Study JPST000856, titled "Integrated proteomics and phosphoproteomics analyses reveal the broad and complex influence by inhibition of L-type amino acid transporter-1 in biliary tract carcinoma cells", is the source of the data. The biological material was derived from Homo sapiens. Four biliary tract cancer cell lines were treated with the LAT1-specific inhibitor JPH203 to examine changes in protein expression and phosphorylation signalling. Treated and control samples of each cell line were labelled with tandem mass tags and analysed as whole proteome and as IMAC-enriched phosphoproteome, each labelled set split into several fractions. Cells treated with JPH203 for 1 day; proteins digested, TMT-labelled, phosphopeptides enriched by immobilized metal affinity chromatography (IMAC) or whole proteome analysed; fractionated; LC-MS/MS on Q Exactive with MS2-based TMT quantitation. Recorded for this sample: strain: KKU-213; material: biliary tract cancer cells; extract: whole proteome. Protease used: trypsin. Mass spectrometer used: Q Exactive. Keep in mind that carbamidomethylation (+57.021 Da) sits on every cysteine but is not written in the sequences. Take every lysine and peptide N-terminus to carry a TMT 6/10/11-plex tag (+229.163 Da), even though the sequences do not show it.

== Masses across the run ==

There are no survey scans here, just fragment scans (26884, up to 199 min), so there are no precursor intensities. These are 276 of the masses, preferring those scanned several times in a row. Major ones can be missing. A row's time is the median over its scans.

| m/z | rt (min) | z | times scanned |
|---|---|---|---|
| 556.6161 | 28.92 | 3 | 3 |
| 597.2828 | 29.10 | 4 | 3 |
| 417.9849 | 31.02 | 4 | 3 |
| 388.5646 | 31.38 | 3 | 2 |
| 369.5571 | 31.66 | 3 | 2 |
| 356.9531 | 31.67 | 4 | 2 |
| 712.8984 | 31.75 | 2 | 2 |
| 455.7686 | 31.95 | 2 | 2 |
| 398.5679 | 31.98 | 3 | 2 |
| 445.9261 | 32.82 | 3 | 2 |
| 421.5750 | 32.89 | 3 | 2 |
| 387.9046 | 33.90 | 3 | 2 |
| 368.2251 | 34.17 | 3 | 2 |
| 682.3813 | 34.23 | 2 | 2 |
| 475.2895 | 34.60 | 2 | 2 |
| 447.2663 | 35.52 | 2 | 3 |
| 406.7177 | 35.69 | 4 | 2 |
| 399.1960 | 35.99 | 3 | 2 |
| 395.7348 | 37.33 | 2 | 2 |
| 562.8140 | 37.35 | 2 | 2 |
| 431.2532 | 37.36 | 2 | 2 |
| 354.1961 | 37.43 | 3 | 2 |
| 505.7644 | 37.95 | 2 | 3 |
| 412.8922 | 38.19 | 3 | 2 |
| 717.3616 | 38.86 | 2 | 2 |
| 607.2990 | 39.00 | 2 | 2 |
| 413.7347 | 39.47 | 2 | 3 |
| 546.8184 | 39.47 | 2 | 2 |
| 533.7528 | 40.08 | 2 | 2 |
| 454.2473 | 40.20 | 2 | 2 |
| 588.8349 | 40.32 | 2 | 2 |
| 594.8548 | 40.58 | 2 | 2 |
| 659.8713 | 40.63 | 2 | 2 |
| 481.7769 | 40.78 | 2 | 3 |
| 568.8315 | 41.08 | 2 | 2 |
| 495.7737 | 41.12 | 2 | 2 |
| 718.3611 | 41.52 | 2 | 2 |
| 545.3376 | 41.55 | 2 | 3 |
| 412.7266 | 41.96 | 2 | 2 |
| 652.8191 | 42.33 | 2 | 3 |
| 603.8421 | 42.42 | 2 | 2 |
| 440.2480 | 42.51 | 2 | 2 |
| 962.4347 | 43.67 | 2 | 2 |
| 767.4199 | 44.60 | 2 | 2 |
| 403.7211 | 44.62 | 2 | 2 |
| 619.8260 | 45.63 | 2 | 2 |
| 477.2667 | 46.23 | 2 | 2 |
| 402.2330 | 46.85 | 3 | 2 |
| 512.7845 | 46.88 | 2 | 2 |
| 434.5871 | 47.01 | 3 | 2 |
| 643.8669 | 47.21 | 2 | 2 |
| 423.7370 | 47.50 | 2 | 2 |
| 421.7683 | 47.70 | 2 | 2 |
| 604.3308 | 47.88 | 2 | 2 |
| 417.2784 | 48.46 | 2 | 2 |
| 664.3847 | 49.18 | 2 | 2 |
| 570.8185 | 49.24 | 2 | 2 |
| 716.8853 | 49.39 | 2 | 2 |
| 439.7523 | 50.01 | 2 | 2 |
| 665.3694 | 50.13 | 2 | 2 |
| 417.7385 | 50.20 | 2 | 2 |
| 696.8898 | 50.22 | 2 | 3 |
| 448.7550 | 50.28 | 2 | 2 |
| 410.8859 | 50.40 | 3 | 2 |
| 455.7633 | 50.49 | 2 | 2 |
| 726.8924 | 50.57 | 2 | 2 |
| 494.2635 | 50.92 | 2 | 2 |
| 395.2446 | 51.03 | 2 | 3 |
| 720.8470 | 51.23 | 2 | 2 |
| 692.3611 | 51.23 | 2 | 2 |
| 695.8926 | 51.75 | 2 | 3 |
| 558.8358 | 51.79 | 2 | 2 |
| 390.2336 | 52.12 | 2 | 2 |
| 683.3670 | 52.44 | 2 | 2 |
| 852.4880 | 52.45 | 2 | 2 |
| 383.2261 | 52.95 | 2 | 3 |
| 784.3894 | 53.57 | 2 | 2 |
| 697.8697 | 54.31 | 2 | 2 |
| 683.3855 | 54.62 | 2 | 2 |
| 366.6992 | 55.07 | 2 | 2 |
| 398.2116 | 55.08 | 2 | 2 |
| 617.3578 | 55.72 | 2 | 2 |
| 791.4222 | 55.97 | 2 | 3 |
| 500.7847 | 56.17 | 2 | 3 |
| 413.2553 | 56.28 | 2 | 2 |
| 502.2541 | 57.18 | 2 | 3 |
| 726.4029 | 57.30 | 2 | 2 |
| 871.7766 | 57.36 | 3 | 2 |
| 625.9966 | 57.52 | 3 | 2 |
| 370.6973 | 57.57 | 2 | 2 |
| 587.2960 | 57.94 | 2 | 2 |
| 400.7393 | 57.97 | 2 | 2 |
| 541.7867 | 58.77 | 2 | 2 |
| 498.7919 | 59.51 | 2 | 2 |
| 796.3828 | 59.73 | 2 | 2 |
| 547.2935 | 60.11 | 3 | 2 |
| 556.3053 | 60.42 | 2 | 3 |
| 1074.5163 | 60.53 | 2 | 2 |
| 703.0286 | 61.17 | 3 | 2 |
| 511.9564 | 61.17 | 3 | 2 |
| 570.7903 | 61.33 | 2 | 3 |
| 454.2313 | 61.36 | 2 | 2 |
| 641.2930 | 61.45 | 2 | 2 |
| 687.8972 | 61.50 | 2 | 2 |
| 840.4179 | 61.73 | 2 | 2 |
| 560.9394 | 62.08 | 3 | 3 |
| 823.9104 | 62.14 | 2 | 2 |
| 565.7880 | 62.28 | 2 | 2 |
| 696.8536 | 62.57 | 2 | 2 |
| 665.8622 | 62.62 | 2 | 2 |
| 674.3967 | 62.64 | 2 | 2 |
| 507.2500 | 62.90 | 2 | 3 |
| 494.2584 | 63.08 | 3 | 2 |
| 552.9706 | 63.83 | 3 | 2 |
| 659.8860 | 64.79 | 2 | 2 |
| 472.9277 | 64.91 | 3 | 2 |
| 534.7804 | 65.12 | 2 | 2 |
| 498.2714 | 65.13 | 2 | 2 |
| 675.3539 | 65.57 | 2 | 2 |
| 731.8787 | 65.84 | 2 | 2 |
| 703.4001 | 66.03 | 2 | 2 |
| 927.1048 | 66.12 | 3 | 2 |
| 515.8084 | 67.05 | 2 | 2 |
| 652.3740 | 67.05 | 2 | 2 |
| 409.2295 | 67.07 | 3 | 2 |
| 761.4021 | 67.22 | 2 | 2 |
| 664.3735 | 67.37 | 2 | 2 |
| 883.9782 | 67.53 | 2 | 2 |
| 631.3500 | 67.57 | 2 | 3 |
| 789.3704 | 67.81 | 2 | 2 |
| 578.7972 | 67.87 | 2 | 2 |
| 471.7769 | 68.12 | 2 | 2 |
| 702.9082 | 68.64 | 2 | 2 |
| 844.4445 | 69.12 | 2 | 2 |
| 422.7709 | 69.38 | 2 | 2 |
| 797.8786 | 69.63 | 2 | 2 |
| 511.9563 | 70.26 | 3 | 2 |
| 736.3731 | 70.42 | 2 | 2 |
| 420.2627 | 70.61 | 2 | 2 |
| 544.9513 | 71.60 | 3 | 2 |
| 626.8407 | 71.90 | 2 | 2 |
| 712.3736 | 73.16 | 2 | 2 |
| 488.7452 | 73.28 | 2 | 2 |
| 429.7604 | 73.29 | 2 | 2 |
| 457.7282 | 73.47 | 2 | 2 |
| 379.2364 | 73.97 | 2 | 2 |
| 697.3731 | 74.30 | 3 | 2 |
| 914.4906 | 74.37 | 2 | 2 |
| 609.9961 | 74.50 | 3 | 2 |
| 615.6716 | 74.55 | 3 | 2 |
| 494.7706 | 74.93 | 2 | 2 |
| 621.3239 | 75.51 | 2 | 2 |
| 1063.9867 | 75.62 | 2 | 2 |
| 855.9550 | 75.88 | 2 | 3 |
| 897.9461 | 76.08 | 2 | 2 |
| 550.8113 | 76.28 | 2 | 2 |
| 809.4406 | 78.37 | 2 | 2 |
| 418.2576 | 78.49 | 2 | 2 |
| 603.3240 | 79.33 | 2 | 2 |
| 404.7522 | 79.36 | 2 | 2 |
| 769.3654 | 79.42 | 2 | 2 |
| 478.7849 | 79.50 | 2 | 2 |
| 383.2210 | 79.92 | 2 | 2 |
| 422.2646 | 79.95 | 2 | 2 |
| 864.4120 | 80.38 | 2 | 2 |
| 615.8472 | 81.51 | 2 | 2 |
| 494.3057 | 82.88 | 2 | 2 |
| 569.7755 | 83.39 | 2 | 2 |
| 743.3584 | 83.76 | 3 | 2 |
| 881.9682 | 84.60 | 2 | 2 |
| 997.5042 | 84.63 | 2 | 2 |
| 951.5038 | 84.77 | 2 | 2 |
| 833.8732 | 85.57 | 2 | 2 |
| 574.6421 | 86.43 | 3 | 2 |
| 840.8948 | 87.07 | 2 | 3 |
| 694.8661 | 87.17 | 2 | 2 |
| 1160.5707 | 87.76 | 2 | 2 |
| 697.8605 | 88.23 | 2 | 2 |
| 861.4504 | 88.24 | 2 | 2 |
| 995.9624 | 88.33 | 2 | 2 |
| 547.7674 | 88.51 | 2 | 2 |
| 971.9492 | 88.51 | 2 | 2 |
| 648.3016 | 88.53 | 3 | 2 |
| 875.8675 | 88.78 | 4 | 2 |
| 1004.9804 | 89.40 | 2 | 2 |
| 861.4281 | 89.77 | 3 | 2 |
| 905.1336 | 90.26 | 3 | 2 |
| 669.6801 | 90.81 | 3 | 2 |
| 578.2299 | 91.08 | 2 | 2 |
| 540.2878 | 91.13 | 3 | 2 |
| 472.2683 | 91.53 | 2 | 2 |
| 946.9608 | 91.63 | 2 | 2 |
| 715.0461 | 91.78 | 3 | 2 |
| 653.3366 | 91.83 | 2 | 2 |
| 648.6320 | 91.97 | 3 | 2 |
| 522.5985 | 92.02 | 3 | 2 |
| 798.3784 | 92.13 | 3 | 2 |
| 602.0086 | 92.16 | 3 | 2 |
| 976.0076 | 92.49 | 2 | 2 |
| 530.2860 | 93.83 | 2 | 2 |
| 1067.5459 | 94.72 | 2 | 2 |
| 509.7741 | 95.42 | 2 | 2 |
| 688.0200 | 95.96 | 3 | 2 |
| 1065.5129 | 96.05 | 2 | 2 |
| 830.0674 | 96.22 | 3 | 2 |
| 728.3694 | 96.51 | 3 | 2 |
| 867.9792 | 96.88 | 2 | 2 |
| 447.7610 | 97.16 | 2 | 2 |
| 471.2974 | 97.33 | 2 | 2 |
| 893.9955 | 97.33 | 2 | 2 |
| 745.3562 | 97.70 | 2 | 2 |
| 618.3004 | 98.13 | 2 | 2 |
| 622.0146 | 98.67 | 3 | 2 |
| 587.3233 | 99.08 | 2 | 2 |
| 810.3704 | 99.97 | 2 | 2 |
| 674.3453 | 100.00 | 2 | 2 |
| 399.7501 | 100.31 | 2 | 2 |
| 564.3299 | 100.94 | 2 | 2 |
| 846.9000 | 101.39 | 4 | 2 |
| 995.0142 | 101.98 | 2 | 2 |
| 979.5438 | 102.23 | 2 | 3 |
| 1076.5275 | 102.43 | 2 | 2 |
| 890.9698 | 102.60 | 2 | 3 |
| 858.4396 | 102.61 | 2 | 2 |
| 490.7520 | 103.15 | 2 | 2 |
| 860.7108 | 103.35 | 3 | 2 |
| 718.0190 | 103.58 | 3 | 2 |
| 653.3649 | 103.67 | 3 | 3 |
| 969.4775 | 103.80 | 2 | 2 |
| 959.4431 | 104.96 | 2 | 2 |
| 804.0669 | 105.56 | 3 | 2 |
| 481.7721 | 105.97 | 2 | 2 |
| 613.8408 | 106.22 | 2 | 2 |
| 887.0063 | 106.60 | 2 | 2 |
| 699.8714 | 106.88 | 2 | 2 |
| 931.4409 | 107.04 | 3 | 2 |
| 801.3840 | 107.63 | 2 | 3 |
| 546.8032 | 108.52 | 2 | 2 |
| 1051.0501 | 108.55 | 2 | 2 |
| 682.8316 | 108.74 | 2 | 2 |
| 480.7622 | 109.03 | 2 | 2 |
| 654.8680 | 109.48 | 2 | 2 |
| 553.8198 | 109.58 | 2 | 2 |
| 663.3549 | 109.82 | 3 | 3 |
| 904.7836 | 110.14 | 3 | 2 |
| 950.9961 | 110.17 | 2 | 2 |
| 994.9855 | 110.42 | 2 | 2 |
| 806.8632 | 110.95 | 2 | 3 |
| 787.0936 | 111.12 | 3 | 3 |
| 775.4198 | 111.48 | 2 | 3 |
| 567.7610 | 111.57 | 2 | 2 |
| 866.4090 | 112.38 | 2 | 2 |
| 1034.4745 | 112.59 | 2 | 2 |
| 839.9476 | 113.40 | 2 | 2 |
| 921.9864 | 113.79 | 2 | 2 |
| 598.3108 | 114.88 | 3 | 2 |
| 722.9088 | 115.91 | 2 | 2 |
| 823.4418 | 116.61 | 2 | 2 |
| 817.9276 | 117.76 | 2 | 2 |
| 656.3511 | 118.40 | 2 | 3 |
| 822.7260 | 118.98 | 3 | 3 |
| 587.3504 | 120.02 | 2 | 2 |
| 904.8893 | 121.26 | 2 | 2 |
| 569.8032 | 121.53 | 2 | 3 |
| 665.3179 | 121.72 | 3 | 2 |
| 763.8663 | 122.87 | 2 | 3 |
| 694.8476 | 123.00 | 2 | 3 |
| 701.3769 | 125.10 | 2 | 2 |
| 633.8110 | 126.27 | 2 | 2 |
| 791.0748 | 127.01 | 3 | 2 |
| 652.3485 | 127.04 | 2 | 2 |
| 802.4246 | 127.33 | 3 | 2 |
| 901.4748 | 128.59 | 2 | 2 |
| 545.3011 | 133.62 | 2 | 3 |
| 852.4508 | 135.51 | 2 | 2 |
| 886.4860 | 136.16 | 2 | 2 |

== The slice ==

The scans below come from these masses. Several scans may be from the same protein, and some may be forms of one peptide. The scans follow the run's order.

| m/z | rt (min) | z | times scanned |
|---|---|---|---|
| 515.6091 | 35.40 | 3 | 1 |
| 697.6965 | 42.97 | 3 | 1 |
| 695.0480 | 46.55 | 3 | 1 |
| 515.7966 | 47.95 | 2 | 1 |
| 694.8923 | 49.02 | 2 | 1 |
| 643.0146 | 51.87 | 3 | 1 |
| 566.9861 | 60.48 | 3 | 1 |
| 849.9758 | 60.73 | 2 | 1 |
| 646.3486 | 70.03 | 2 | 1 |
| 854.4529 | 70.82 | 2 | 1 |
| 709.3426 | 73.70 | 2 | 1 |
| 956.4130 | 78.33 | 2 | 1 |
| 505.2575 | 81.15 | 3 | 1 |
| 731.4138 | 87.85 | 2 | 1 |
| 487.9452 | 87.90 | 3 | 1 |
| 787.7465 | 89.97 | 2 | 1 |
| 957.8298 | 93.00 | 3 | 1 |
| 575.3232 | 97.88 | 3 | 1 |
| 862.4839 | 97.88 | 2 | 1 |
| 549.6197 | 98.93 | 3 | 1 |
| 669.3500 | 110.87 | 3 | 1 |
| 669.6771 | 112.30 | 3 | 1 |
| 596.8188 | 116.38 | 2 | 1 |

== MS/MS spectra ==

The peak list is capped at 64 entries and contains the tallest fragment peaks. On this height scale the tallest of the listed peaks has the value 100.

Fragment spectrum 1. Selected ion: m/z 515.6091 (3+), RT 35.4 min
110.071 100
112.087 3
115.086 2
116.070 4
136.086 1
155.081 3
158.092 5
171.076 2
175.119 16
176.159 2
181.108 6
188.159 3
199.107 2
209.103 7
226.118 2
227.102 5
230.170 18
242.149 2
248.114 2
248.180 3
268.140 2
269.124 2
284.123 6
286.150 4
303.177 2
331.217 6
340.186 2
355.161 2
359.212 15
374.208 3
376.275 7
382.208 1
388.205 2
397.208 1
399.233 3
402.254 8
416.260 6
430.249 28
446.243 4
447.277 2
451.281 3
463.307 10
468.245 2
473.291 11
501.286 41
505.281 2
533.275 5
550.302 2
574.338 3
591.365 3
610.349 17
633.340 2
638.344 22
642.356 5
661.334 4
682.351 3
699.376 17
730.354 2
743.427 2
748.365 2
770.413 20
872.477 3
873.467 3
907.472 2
Fragment ions: Imm-H = 110.071 | Imm-R-NH3 = 112.087 | internal GP = 155.081 | y1-NH3 = 158.092 | y1 = 175.119 | internal AH-CO = 181.108 | internal PE-CO = 199.107 | internal AH = 209.103 | internal AGP = 226.118 | internal PE = 227.102 | tag ion = 230.170 | internal LQ = 242.149 | internal GPE = 284.123 | y2-NH3 = 286.150 | y2 = 303.177 | a1 = 331.217 | internal PEL = 340.186 | internal AGPE = 355.161 | b1 = 359.212 | b5++ = 388.205 | internal GPEL = 397.208 | y3-NH3 = 399.233 | a2 = 402.254 | y3 = 416.260 | b2 = 430.249 | internal PELQ = 468.245 | a3 = 473.291 | b3 = 501.286 | a4 = 610.349 | b4 = 638.344 | y5 = 642.356 | y6-NH3 = 682.351 | y6 = 699.376 | y7 = 770.413 | y8 = 907.472
Candidate: EAAHHAGPELQR - firm

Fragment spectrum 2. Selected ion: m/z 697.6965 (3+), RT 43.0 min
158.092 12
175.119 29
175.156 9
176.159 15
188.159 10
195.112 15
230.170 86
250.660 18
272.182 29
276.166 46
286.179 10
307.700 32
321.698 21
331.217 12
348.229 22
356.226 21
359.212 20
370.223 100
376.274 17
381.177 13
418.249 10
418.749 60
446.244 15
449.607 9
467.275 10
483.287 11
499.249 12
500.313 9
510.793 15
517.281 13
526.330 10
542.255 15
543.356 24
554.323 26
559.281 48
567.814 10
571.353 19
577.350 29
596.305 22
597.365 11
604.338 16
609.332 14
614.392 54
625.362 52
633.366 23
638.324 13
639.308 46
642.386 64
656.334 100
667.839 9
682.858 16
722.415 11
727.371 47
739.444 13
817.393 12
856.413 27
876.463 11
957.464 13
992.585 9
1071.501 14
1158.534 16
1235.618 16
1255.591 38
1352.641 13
Fragment ions: y1-NH3 = 158.092 | y1 = 175.119 | internal PP = 195.112 | tag ion = 230.170 | b2++ = 250.660 | y2 = 276.166 | b3++ = 286.179 | b4++ = 321.698 | b5++ = 370.223 | internal PPGE = 381.177 | b6++ = 418.749 | b7++ = 467.275 | b2-NH3 = 483.287 | b2 = 500.313 | b8++ = 510.793 | y5-NH3 = 542.255 | a3 = 543.356 | b3-NH3 = 554.323 | y5 = 559.281 | b9++ = 567.814 | b3 = 571.353 | b10-H2O++ = 609.332 | a4 = 614.392 | b4-NH3 = 625.362 | y6-H2O = 638.324 | y6-NH3 = 639.308 | b4 = 642.386 | y6 = 656.334 | b11++ = 682.858 | b5-NH3 = 722.415 | y7 = 727.371 | b5 = 739.444 | y8 = 856.413 | y9 = 957.464 | y10 = 1071.501 | y11 = 1158.534 | y12 = 1255.591 | y13 = 1352.641
Candidate: RNAAPPPSNTEAPPGETR - firm

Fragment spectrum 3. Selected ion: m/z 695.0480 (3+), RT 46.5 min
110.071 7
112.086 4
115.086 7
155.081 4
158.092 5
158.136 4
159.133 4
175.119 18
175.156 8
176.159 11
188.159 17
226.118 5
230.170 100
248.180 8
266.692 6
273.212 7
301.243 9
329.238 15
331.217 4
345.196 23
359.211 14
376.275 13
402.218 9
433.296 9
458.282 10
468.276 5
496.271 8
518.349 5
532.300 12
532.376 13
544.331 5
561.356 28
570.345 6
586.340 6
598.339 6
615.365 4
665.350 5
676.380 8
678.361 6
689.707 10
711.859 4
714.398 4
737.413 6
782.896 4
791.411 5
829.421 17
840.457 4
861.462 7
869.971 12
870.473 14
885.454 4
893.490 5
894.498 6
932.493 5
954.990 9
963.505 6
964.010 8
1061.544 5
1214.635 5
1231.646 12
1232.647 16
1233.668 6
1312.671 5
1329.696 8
Fragment ions: Imm-R-NH3 = 112.086 | y1-NH3 = 158.092 | y1 = 175.119 | tag ion = 230.170 | y2++ = 266.692 | b1 = 345.196 | b2 = 402.218 | y2 = 532.376 | a4 = 570.345 | b4 = 598.339 | y9++ = 665.350 | b11++ = 711.859 | b5-NH3 = 737.413 | y13-NH3++ = 861.462 | y13++ = 869.971 | y13++ 13C = 870.473 | y8-H2O = 1214.635 | y8 = 1232.647 | y9-NH3 = 1312.671 | y9 = 1329.696
Candidate: DGPVRPQNAEEEKR - firm

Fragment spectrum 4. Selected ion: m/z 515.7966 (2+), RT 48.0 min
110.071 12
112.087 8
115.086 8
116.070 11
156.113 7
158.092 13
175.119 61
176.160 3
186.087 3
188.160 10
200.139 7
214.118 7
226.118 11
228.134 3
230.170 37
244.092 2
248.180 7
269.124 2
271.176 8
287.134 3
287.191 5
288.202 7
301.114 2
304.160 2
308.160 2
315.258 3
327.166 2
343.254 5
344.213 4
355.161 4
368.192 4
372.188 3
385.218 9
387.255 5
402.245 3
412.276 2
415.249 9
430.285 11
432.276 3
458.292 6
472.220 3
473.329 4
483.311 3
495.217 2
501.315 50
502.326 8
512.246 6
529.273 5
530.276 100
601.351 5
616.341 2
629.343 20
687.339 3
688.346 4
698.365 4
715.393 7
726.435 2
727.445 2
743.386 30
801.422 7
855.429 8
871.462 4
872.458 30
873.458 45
Fragment ions: Imm-R-NH3 = 112.087 | y1-NH3 = 158.092 | y1 = 175.119 | internal NI-CO = 200.139 | internal VN = 214.118 | internal NI = 228.134 | tag ion = 230.170 | internal GAD = 244.092 | y2-NH3 = 271.176 | b1 = 287.191 | y2 = 288.202 | b2 = 344.213 | y3-NH3 = 385.218 | a3 = 387.255 | y3 = 402.245 | b3 = 415.249 | y4 = 501.315 | b4 = 530.276 | a5 = 601.351 | y5 = 616.341 | b5 = 629.343 | a6 = 715.393 | b6 = 743.386
Candidate: GGADVNIR - firm

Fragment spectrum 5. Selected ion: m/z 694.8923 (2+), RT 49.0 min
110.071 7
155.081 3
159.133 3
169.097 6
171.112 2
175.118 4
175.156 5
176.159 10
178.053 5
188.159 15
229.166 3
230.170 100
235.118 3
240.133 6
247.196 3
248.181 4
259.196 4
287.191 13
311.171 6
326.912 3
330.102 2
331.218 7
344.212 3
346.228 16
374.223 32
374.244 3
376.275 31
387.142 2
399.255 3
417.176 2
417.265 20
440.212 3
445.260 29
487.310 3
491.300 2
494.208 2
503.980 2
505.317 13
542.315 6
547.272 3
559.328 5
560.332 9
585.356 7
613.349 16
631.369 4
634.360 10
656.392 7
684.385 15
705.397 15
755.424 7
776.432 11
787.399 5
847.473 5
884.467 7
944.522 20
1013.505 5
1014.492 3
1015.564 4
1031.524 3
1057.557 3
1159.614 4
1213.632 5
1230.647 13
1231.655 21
Fragment ions: internal AP = 169.097 | tag ion = 230.170 | internal APA = 240.133 | a1 = 259.196 | b1 = 287.191 | internal APAA = 311.171 | a2 = 346.228 | b2 = 374.223 | y1 = 376.275 | a3 = 417.265 | internal PAAAE = 440.212 | b3 = 445.260 | y2-H2O = 487.310 | y2 = 505.317 | b4 = 542.315 | a5 = 585.356 | b5 = 613.349 | y3 = 634.360 | a6 = 656.392 | b6 = 684.385 | y4 = 705.397 | b7 = 755.424 | y5 = 776.432 | y6 = 847.473 | b8 = 884.467 | y7 = 944.522 | b9 = 1013.505 | y8 = 1015.564
Candidate: GSAPAAAEEK - firm

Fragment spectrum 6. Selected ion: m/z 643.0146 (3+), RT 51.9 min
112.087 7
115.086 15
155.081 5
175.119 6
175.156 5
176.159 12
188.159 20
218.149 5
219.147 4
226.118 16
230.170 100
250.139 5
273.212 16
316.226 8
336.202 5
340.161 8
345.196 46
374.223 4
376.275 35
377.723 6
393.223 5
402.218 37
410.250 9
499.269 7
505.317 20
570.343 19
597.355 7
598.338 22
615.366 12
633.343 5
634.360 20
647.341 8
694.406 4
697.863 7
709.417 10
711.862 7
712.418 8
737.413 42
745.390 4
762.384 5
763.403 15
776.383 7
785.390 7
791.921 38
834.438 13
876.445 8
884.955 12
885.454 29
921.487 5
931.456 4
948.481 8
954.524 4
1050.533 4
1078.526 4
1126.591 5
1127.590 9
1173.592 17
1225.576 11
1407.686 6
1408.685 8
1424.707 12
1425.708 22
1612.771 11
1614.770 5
Against scan 3, this peptide measures about 156.10 Da lighter. Recurring here: that scan's b1, b2, b4 and b11++. Shifted by that mass, divided by the ion's charge: that scan's y2 to 376.275 (y1 here), y9 to 1173.592 (y8 here), y13++ to 791.921 (y12++ here).
Fragment ions: Imm-R-NH3 = 112.087 | internal GP = 155.081 | internal PQ = 226.118 | tag ion = 230.170 | internal PQN = 340.161 | b1 = 345.196 | a2 = 374.223 | y1 = 376.275 | b5++ = 377.723 | b2 = 402.218 | internal GPVR = 410.250 | b3 = 499.269 | y2 = 505.317 | a4 = 570.343 | b4 = 598.338 | y3 = 634.360 | b10++ = 647.341 | b11++ = 711.862 | b5-NH3 = 737.413 | y4-H2O = 745.390 | y4 = 763.403 | b12++ = 776.383 | y12++ = 791.921 | y5 = 834.438 | y6-NH3 = 931.456 | y6 = 948.481 | y8 = 1173.592
Candidate: DGPVRPQNAEEEK - firm

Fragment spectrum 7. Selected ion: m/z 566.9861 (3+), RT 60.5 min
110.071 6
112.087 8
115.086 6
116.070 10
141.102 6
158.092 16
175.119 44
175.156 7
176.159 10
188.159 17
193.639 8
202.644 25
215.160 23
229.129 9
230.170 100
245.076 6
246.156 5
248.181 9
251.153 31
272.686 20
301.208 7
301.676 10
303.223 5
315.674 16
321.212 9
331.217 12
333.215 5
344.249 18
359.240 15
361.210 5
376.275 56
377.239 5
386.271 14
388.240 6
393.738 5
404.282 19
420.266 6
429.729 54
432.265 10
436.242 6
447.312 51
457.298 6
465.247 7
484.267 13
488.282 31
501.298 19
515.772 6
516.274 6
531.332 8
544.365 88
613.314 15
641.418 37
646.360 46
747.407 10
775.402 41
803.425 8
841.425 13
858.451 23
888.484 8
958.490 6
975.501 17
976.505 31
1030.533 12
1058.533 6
Fragment ions: Imm-R-NH3 = 112.087 | b1++ = 193.639 | tag ion = 230.170 | internal N[Deamidated]E = 245.076 | b2++ = 251.153 | y3++ = 272.686 | b3++ = 315.674 | y4++ = 321.212 | y1 = 376.275 | b1 = 386.271 | b5++ = 429.729 | y2 = 447.312 | b6++ = 465.247 | b2-NH3 = 484.267 | b2 = 501.298 | y3 = 544.365 | b3-NH3 = 613.314 | y4 = 641.418 | b5-NH3 = 841.425 | b5 = 858.451 | a7 = 1030.533 | b7 = 1058.533
Candidate: RN[Deamidated]EIDAEPPAK - firm

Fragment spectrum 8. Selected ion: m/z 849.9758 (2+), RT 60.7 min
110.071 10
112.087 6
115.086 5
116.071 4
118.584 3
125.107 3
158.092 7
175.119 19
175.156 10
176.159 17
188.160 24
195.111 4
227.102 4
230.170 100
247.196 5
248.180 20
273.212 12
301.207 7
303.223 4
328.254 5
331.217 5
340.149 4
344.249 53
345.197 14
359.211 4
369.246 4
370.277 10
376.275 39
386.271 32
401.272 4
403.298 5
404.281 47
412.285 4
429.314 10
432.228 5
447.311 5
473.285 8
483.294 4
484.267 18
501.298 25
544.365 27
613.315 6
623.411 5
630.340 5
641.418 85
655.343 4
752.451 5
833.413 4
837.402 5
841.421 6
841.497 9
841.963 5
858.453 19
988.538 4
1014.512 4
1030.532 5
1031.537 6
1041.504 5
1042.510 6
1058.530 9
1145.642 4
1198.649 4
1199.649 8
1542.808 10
Same neutral mass as scan 7, in a different charge state and at about the same time. The peaks in common include scan 7's b1, b2, b5, b7, y1, y2, y3 and y4.
Fragment ions: Imm-R-NH3 = 112.087 | tag ion = 230.170 | y1 = 376.275 | b1 = 386.271 | y2 = 447.311 | b2-NH3 = 484.267 | b2 = 501.298 | y3 = 544.365 | b3-NH3 = 613.315 | y4-H2O = 623.411 | b3 = 630.340 | y4 = 641.418 | y5-H2O = 752.451 | b5-NH3 = 841.421 | y6 = 841.497 | b5 = 858.453 | a7 = 1030.532 | a7 13C = 1031.537 | b7-NH3 = 1041.504 | b7-NH3 13C = 1042.510 | b7 = 1058.530 | y9 = 1198.649
Candidate: RN[Deamidated]EIDAEPPAK - firm

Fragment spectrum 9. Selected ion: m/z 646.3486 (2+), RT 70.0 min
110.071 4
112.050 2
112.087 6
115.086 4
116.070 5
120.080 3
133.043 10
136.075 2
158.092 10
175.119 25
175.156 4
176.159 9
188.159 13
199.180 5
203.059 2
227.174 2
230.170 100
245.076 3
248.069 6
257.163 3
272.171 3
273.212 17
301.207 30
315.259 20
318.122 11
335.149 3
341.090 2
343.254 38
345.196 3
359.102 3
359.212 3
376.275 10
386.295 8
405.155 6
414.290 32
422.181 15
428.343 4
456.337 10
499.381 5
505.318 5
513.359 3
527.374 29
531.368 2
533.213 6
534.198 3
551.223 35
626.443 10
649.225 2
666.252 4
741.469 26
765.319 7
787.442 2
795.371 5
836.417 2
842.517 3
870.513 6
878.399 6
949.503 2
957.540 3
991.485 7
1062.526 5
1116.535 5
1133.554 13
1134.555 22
Fragment ions: Imm-R-NH3 = 112.087 | Imm-C(cam) = 133.043 | y1-NH3 = 158.092 | y1 = 175.119 | internal LI-CO = 199.180 | internal LI = 227.174 | tag ion = 230.170 | internal DE = 245.076 | internal SC = 248.069 | a1 = 273.212 | b1 = 301.207 | y2-NH3 = 318.122 | y2 = 335.149 | a2 = 386.295 | y3-NH3 = 405.155 | b2 = 414.290 | y3 = 422.181 | a3 = 499.381 | b3 = 527.374 | y4-H2O = 533.213 | y4-NH3 = 534.198 | y4 = 551.223 | b4 = 626.443 | y5-NH3 = 649.225 | y5 = 666.252 | b5 = 741.469 | y6 = 765.319 | a6 = 842.517 | b6 = 870.513 | y7 = 878.399 | b7 = 957.540 | y8 = 991.485
Candidate: ALIVDESCR - firm

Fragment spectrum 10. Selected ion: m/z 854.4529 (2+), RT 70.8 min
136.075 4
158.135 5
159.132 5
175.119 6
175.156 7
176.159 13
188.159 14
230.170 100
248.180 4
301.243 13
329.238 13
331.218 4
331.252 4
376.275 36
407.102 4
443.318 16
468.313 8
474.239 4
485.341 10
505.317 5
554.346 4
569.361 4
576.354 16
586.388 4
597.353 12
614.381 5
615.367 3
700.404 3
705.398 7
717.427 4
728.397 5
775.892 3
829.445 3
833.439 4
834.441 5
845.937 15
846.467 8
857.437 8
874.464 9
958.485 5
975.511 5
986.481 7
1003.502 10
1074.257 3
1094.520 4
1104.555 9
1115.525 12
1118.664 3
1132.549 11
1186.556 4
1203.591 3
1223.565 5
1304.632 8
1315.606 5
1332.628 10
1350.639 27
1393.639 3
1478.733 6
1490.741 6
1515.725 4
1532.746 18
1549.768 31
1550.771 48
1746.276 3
Fragment ions: tag ion = 230.170 | a1 = 301.243 | b1 = 329.238 | y1 = 376.275 | b2-NH3 = 468.313 | b2 = 485.341 | y2 = 505.317 | y3 = 576.354 | a3 = 586.388 | b3-NH3 = 597.353 | b3 = 614.381 | y4 = 705.398 | b4-NH3 = 728.397 | y5 = 834.441 | prec-NH3++ = 845.937 | a5 = 846.467 | b5-NH3 = 857.437 | b5 = 874.464 | a6 = 975.511 | b6-NH3 = 986.481 | b6 = 1003.502 | y7 = 1094.520 | a7 = 1104.555 | b7-NH3 = 1115.525 | b7 = 1132.549 | b8-NH3 = 1186.556 | b8 = 1203.591 | y8 = 1223.565 | a9 = 1304.632 | b9-NH3 = 1315.606 | b9 = 1332.628
Candidate: VREMEEEAEK - firm

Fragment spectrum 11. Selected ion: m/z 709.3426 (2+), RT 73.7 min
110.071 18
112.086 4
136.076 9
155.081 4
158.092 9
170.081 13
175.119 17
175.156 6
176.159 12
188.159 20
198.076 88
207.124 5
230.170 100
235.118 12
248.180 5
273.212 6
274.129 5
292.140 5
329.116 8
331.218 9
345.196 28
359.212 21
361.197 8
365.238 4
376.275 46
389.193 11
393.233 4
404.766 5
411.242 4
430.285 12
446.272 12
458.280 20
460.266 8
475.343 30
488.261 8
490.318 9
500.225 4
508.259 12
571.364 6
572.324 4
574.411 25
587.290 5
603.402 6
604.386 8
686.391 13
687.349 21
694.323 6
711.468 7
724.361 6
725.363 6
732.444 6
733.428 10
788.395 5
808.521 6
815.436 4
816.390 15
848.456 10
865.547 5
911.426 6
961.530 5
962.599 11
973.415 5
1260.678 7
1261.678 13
Fragment ions: Imm-R-NH3 = 112.086 | Imm-Y = 136.076 | y1-NH3 = 158.092 | y1 = 175.119 | tag ion = 230.170 | a1 = 365.238 | b1 = 393.233 | y4 = 446.272 | b2 = 508.259 | b4 = 694.323 | y6 = 724.361
Candidate: YN[Deamidated]ADYDLSAR - fair

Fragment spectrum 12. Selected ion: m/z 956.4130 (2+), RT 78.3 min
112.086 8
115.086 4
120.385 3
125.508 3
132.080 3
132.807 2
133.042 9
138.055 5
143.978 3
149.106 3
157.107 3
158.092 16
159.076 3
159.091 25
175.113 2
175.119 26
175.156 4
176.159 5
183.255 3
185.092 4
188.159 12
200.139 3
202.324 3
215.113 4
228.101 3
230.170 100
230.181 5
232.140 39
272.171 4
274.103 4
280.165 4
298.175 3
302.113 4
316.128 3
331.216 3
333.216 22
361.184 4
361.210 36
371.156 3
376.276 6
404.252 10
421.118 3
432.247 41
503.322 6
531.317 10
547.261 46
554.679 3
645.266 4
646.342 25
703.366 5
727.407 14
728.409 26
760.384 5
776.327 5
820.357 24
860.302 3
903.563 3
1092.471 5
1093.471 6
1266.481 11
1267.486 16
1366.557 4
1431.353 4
Fragment ions: Imm-R-NH3 = 112.086 | Imm-C(cam) = 133.042 | y1-H2O = 157.107 | y1-NH3 = 158.092 | internal TG = 159.076 | Imm-W = 159.091 | y1 = 175.119 | y2-NH3 = 215.113 | tag ion = 230.170 | y2 = 232.140 | internal GDT = 274.103 | internal DW = 302.113 | internal WE = 316.128 | a1 = 333.216 | y3 = 361.184 | b1 = 361.210 | a2 = 404.252 | b2 = 432.247 | a3 = 503.322 | b3 = 531.317 | y4 = 547.261 | y5-NH3 = 645.266 | b4 = 646.342 | b5 = 703.366 | b6 = 760.384 | y7 = 820.357 | b9 = 1092.471 | b9 13C = 1093.471 | y12 = 1266.481 | y12 13C = 1267.486
Candidate: MAVDGGCGDTGDWEGR - firm

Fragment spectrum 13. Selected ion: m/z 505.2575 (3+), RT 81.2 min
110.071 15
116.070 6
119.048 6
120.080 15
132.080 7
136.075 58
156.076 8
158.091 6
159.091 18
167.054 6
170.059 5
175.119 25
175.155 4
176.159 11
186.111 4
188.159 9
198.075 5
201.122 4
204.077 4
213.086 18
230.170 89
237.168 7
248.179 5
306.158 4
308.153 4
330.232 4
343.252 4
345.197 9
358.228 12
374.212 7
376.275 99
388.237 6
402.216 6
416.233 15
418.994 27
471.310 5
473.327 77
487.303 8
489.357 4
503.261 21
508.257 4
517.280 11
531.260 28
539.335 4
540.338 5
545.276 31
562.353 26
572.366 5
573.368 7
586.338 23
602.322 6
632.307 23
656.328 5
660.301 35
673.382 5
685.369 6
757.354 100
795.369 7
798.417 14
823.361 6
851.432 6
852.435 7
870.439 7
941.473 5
Fragment ions: Imm-Y = 136.075 | Imm-W = 159.091 | tag ion = 230.170 | b1 = 345.197 | y1 = 376.275 | b2 = 402.216 | a3 = 503.261 | b3 = 531.260 | y2 = 562.353 | a4 = 632.307 | b4 = 660.301 | y3-H2O = 673.382 | a5 = 795.369 | b5 = 823.361
Candidate: DGEEYEWK - firm

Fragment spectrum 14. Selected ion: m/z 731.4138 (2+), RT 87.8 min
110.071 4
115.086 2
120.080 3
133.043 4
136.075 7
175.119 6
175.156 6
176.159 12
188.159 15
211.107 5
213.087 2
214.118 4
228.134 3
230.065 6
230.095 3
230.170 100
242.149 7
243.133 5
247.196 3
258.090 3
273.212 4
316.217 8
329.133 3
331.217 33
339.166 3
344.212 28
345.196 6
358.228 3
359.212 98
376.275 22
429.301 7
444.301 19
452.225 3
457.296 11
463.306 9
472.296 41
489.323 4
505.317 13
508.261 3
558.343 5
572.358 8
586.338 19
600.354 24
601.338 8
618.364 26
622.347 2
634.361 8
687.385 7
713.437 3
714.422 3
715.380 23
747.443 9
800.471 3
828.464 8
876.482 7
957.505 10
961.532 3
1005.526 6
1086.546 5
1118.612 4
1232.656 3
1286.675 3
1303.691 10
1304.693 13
Fragment ions: tag ion = 230.170 | a1 = 316.217 | b1 = 344.212 | y1 = 376.275 | a2 = 429.301 | b2 = 457.296 | y2 = 505.317 | a3 = 558.343 | b3 = 586.338 | y3 = 634.361 | a4 = 687.385 | b4 = 715.380 | y4 = 747.443 | a5 = 800.471 | b5 = 828.464 | y5 = 876.482 | b6 = 957.505 | y6 = 1005.526 | b7 = 1086.546 | y7 = 1118.612
Candidate: NLEELEEK - firm

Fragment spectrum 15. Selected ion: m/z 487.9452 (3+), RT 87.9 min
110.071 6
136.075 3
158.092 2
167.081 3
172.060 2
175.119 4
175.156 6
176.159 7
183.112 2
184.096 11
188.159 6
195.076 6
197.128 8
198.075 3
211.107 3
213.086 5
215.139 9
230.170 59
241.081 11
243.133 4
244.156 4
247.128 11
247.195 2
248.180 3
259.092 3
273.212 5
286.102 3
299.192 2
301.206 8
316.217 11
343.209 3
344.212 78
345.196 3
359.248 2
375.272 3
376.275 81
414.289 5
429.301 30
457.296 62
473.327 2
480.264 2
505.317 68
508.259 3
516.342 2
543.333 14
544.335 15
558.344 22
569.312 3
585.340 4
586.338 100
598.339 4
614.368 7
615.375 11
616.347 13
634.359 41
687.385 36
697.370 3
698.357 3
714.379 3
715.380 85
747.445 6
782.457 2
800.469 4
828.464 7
Same neutral mass as scan 14, at another charge and at about the same time. The peaks in common include that scan's b2, b3, b4, b5, y1, y2, y3 and y4.
Fragment ions: internal LE-CO = 215.139 | tag ion = 230.170 | internal EE-H2O = 241.081 | internal LE = 243.133 | y2-H2O++ = 244.156 | internal EE = 259.092 | a1 = 316.217 | b1 = 344.212 | y1-NH3 = 359.248 | y1 = 376.275 | a2 = 429.301 | b2 = 457.296 | y2 = 505.317 | a3 = 558.344 | b3-NH3 = 569.312 | b3 = 586.338 | y3-H2O = 616.347 | y3 = 634.359 | a4 = 687.385 | b4-H2O = 697.370 | b4-NH3 = 698.357 | b4 = 715.380 | y4 = 747.445 | a5 = 800.469 | b5 = 828.464
Candidate: NLEELEEK - firm

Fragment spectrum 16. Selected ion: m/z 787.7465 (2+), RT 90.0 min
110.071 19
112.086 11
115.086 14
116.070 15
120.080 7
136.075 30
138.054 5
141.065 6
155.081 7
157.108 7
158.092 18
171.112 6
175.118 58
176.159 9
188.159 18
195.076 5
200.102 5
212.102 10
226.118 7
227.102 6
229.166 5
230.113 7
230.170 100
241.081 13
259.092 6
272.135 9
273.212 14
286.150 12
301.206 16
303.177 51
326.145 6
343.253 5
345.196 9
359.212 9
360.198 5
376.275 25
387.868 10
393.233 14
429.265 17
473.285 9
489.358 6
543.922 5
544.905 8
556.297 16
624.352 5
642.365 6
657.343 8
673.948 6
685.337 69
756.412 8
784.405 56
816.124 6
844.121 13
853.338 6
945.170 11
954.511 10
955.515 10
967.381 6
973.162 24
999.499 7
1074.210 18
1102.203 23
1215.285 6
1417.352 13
Fragment ions: none
Candidate: no confident match

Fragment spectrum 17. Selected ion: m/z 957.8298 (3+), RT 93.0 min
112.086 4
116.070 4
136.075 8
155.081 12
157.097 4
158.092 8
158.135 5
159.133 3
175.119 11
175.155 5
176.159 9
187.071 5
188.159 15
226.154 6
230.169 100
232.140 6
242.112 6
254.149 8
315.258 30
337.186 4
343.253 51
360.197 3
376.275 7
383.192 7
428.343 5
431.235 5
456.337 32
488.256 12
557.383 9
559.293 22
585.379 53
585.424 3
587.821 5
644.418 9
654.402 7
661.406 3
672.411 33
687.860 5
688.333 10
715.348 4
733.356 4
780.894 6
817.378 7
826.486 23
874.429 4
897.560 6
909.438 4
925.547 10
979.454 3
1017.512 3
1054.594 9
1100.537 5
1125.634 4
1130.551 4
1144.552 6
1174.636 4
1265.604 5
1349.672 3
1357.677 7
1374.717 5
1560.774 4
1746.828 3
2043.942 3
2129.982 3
Fragment ions: Imm-R-NH3 = 112.086 | internal PG = 155.081 | internal GV = 157.097 | y1-NH3 = 158.092 | y1 = 175.119 | internal GE = 187.071 | tag ion = 230.169 | y2 = 232.140 | internal SPG = 242.112 | internal PGV = 254.149 | a1 = 315.258 | b1 = 343.253 | y3 = 360.197 | internal PGVE = 383.192 | a2 = 428.343 | y4 = 431.235 | b2 = 456.337 | y5 = 488.256 | a3 = 557.383 | y6 = 559.293 | b3 = 585.379 | y9++ = 587.821 | a4 = 644.418 | b4-H2O = 654.402 | b4 = 672.411 | y11++ = 687.860 | y7 = 688.333 | y13++ = 780.894 | y8 = 817.378 | b6 = 826.486 | a7 = 897.560 | y16++ = 909.438 | b7 = 925.547 | b8 = 1054.594 | y20++ = 1100.537 | b9 = 1125.634 | y9 = 1174.636 | y11-NH3 = 1357.677 | y11 = 1374.717 | y13 = 1560.774 | y15 = 1746.828
Candidate: LLESPGVEAGEGEAEKEEAGAQGR - firm

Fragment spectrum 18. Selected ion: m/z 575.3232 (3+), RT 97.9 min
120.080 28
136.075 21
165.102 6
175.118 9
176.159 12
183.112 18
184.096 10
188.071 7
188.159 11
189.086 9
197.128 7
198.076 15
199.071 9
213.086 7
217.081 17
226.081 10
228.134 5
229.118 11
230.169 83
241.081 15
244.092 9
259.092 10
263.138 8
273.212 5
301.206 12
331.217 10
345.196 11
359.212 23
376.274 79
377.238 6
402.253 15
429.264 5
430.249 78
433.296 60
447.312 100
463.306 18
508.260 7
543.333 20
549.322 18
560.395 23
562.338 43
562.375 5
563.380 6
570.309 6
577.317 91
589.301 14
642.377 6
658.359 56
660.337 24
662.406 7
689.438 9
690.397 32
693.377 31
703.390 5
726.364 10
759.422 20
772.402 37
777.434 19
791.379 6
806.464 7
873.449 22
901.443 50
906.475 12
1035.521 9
Fragment ions: Imm-F = 120.080 | internal SE-CO = 189.086 | internal SE-H2O = 199.071 | internal SE = 217.081 | tag ion = 230.169 | internal EE-H2O = 241.081 | internal EE = 259.092 | a1 = 331.217 | b1 = 359.212 | y1 = 376.274 | a2 = 402.253 | b2 = 430.249 | y2 = 447.312 | a3 = 549.322 | y3 = 560.395 | b3 = 577.317 | a4 = 662.406 | y4 = 689.438 | b4 = 690.397 | b5-H2O = 759.422 | b5 = 777.434 | b6 = 906.475 | b7 = 1035.521
Candidate: EAFISEEEIAK - firm

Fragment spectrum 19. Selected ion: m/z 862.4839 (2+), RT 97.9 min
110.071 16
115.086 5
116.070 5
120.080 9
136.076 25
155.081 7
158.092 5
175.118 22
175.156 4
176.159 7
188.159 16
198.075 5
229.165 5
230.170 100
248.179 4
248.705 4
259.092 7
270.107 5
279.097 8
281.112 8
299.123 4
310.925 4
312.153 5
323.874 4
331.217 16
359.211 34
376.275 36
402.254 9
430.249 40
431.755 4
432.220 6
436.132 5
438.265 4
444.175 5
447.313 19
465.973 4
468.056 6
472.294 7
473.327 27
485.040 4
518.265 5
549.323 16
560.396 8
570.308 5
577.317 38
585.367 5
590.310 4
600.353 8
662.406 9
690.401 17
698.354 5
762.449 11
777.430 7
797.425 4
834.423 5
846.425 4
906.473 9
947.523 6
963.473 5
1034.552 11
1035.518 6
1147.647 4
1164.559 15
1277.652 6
Same neutral mass as scan 18, at another charge and at about the same time. Shared peaks include that scan's b3, b4, b5, b6, b7, y1, y2 and y3.
Fragment ions: Imm-F = 120.080 | tag ion = 230.170 | internal EE = 259.092 | a1 = 331.217 | b1 = 359.211 | y1 = 376.275 | a2 = 402.254 | b2 = 430.249 | y2 = 447.313 | a3 = 549.323 | y3 = 560.396 | b3 = 577.317 | a4 = 662.406 | b4 = 690.401 | b5 = 777.430 | b6 = 906.473 | y6 = 947.523 | y7 = 1034.552 | b7 = 1035.518 | y8 = 1147.647 | b8 = 1164.559 | b9 = 1277.652
Candidate: EAFISEEEIAK - firm

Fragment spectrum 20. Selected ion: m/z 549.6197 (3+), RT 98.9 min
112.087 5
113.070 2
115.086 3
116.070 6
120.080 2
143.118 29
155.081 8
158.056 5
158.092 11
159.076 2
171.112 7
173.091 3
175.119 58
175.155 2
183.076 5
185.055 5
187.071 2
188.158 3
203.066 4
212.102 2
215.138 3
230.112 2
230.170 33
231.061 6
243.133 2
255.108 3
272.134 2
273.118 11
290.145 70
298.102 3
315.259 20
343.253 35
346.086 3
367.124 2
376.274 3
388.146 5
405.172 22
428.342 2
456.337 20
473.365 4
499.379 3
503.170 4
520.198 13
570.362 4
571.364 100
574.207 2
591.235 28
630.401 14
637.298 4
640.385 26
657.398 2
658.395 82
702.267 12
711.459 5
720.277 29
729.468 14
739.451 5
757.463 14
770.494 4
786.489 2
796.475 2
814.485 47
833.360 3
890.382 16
Fragment ions: Imm-R-NH3 = 112.087 | internal GI-CO = 143.118 | y1-NH3 = 158.092 | internal AD-CO = 159.076 | internal GI = 171.112 | y1 = 175.119 | internal DS-H2O = 185.055 | internal AD = 187.071 | internal DS = 203.066 | internal IE-CO = 215.138 | tag ion = 230.170 | internal DD = 231.061 | internal IE = 243.133 | y2-H2O = 272.134 | y2-NH3 = 273.118 | y2 = 290.145 | a1 = 315.259 | b1 = 343.253 | internal DDD = 346.086 | y3-NH3 = 388.146 | y3 = 405.172 | a2 = 428.342 | b2 = 456.337 | y4-NH3 = 503.170 | y4 = 520.198 | b3 = 571.364 | y5-NH3 = 574.207 | y5 = 591.235 | a4 = 630.401 | b4-H2O = 640.385 | b4 = 658.395 | y6-H2O = 702.267 | y6 = 720.277 | a5 = 729.468 | b5-H2O = 739.451 | b5 = 757.463 | a6 = 786.489 | b6-H2O = 796.475 | b6 = 814.485 | y7 = 833.360 | y8 = 890.382
Candidate: ILDSVGIEADDDR - firm

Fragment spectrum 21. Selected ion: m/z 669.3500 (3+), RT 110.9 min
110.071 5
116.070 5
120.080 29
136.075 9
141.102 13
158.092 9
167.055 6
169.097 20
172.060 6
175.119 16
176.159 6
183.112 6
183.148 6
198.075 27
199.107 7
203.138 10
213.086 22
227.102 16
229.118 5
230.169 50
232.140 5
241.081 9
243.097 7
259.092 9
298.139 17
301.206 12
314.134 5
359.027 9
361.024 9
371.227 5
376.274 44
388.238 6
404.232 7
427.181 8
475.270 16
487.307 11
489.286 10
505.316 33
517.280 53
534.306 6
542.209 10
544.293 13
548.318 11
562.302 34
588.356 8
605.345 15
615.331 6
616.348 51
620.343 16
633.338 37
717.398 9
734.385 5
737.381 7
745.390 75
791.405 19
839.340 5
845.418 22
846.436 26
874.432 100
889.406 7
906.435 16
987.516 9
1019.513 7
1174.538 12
Fragment ions: internal EV = 229.118 | tag ion = 230.169 | internal EE-H2O = 241.081 | internal EE = 259.092 | b1 = 301.206 | y1 = 376.274 | b2 = 388.238 | y2-H2O = 487.307 | a3 = 489.286 | y2 = 505.316 | b3 = 517.280 | a4 = 588.356 | b4 = 616.348 | y3 = 620.343 | a5 = 717.398 | y4 = 734.385 | b5 = 745.390 | y5 = 791.405 | a6 = 846.436 | b6 = 874.432 | y6-NH3 = 889.406 | y6 = 906.435 | b7 = 987.516 | y7 = 1019.513
Candidate: ASEVEEILDGNDEK - firm

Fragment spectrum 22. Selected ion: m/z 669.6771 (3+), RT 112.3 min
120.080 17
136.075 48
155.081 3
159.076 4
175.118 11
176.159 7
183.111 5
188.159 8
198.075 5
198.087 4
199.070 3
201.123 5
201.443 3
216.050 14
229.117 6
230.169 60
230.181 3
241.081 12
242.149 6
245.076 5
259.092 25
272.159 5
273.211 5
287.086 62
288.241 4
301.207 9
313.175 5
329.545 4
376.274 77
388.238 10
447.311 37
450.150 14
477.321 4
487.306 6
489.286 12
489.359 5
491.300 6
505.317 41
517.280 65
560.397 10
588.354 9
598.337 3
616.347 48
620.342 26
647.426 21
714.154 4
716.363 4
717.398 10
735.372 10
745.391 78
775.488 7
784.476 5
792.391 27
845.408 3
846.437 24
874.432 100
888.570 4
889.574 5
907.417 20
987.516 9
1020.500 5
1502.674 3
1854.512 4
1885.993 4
Relative to scan 21, this peptide measures about 0.98 Da heavier. The peaks in common include scan 21's b3, b4, b5, b6, b7, y1, y2 and y3. Shifted by that mass: that scan's y4 to 735.372, y5 to 792.391, y6 to 907.417, y7 to 1020.500.
Fragment ions: internal EV-CO = 201.123 | internal EV = 229.117 | tag ion = 230.169 | internal EE-H2O = 241.081 | internal DE = 245.076 | internal EE = 259.092 | a1 = 273.211 | b1 = 301.207 | y1 = 376.274 | b2 = 388.238 | y2-H2O = 487.306 | a3 = 489.286 | y2 = 505.317 | b3 = 517.280 | a4 = 588.354 | b4-H2O = 598.337 | b4 = 616.347 | y3 = 620.342 | a5 = 717.398 | y4 = 735.372 | b5 = 745.391 | y5 = 792.391 | a6 = 846.437 | b6 = 874.432 | y6 = 907.417 | b7 = 987.516 | y7 = 1020.500
Candidate: ASEVEEILDGN[Deamidated]DEK - firm

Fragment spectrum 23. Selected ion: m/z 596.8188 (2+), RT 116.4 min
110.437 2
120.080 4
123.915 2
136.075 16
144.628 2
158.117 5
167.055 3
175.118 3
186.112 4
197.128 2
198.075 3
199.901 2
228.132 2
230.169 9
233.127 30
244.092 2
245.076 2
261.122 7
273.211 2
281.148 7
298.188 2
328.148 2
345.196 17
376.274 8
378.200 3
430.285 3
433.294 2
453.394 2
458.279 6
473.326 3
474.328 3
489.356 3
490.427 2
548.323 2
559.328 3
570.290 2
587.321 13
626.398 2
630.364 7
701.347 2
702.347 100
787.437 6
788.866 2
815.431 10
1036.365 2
Fragment ions: Imm-Y = 136.075 | tag ion = 230.169 | internal PY-CO = 233.127 | internal ED = 245.076 | internal PY = 261.122 | y2 = 281.148 | b1 = 345.196 | y3 = 378.200 | a2 = 430.285 | b2 = 458.279 | a3 = 559.328 | b3 = 587.321 | b4 = 702.347 | a5 = 787.437 | b5 = 815.431
Candidate: DIEDIPYV - firm

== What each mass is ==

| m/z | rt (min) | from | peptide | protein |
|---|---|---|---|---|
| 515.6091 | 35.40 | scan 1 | EAAHHAGPELQR | SLC4A7 |
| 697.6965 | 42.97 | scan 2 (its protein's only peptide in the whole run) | RNAAPPPSNTEAPPGETR | DDX24 (rests on one peptide) |
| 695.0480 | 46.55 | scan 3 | DGPVRPQNAEEEKR | SLC39A7 |
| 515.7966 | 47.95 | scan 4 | GGADVNIR | SNRNP70 |
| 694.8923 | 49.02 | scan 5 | GSAPAAAEEK | RPLP2 |
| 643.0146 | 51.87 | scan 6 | DGPVRPQNAEEEK | SLC39A7 |
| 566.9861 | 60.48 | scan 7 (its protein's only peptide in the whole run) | RN[Deamidated]EIDAEPPAK | BRIX1 (rests on one peptide) |
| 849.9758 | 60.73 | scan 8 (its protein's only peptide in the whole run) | RN[Deamidated]EIDAEPPAK | BRIX1 (rests on one peptide) |
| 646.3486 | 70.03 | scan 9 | ALIVDESCR | PPP1R18 |
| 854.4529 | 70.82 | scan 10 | VREMEEEAEK | PABPN1 (or a close relative) |
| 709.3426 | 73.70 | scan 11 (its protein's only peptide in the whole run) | YN[Deamidated]ADYDLSAR (uncertain) | MTX1, if the peptide is right (rests on one peptide) |
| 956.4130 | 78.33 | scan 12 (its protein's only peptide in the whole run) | MAVDGGCGDTGDWEGR | UBA3 (rests on one peptide) |
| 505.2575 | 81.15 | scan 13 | DGEEYEWK | SLC4A7 |
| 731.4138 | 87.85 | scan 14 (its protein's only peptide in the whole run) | NLEELEEK | G3BP2 (rests on one peptide) |
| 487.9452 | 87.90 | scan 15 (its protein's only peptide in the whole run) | NLEELEEK | G3BP2 (rests on one peptide) |
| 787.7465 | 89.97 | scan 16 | unknown | - |
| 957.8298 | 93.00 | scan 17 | LLESPGVEAGEGEAEKEEAGAQGR | PPP1R18 |
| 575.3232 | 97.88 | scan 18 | EAFISEEEIAK | CHAMP1 |
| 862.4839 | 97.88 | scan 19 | EAFISEEEIAK | CHAMP1 |
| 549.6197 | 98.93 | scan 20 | ILDSVGIEADDDR | RPLP2 |
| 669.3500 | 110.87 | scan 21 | ASEVEEILDGNDEK | SMARCB1 |
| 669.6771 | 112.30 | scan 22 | ASEVEEILDGN[Deamidated]DEK | SMARCB1 |
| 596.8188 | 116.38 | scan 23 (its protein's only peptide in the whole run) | DIEDIPYV | TCEAL4 (rests on one peptide) |

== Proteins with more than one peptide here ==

- Scans 1 and 13: 2 peptides of Sodium bicarbonate cotransporter 3 (SLC4A7, Q9Y6M7). These scans cover residues 123-130 and 566-577 of its 1214 residues.
- Scans 3 and 6: 2 peptides of Zinc transporter SLC39A7 (SLC39A7, Q92504). These scans cover residues 298-311 of its 469 residues.
- Scans 5 and 20: 2 peptides of Large ribosomal subunit protein P2 (RPLP2, P05387). These scans cover residues 26-38 and 85-94 of its 115 residues.
- Scans 9 and 17: 2 peptides of Phostensin (PPP1R18, Q6NYC8). These scans cover residues 365-388 and 604-612 of its 613 residues.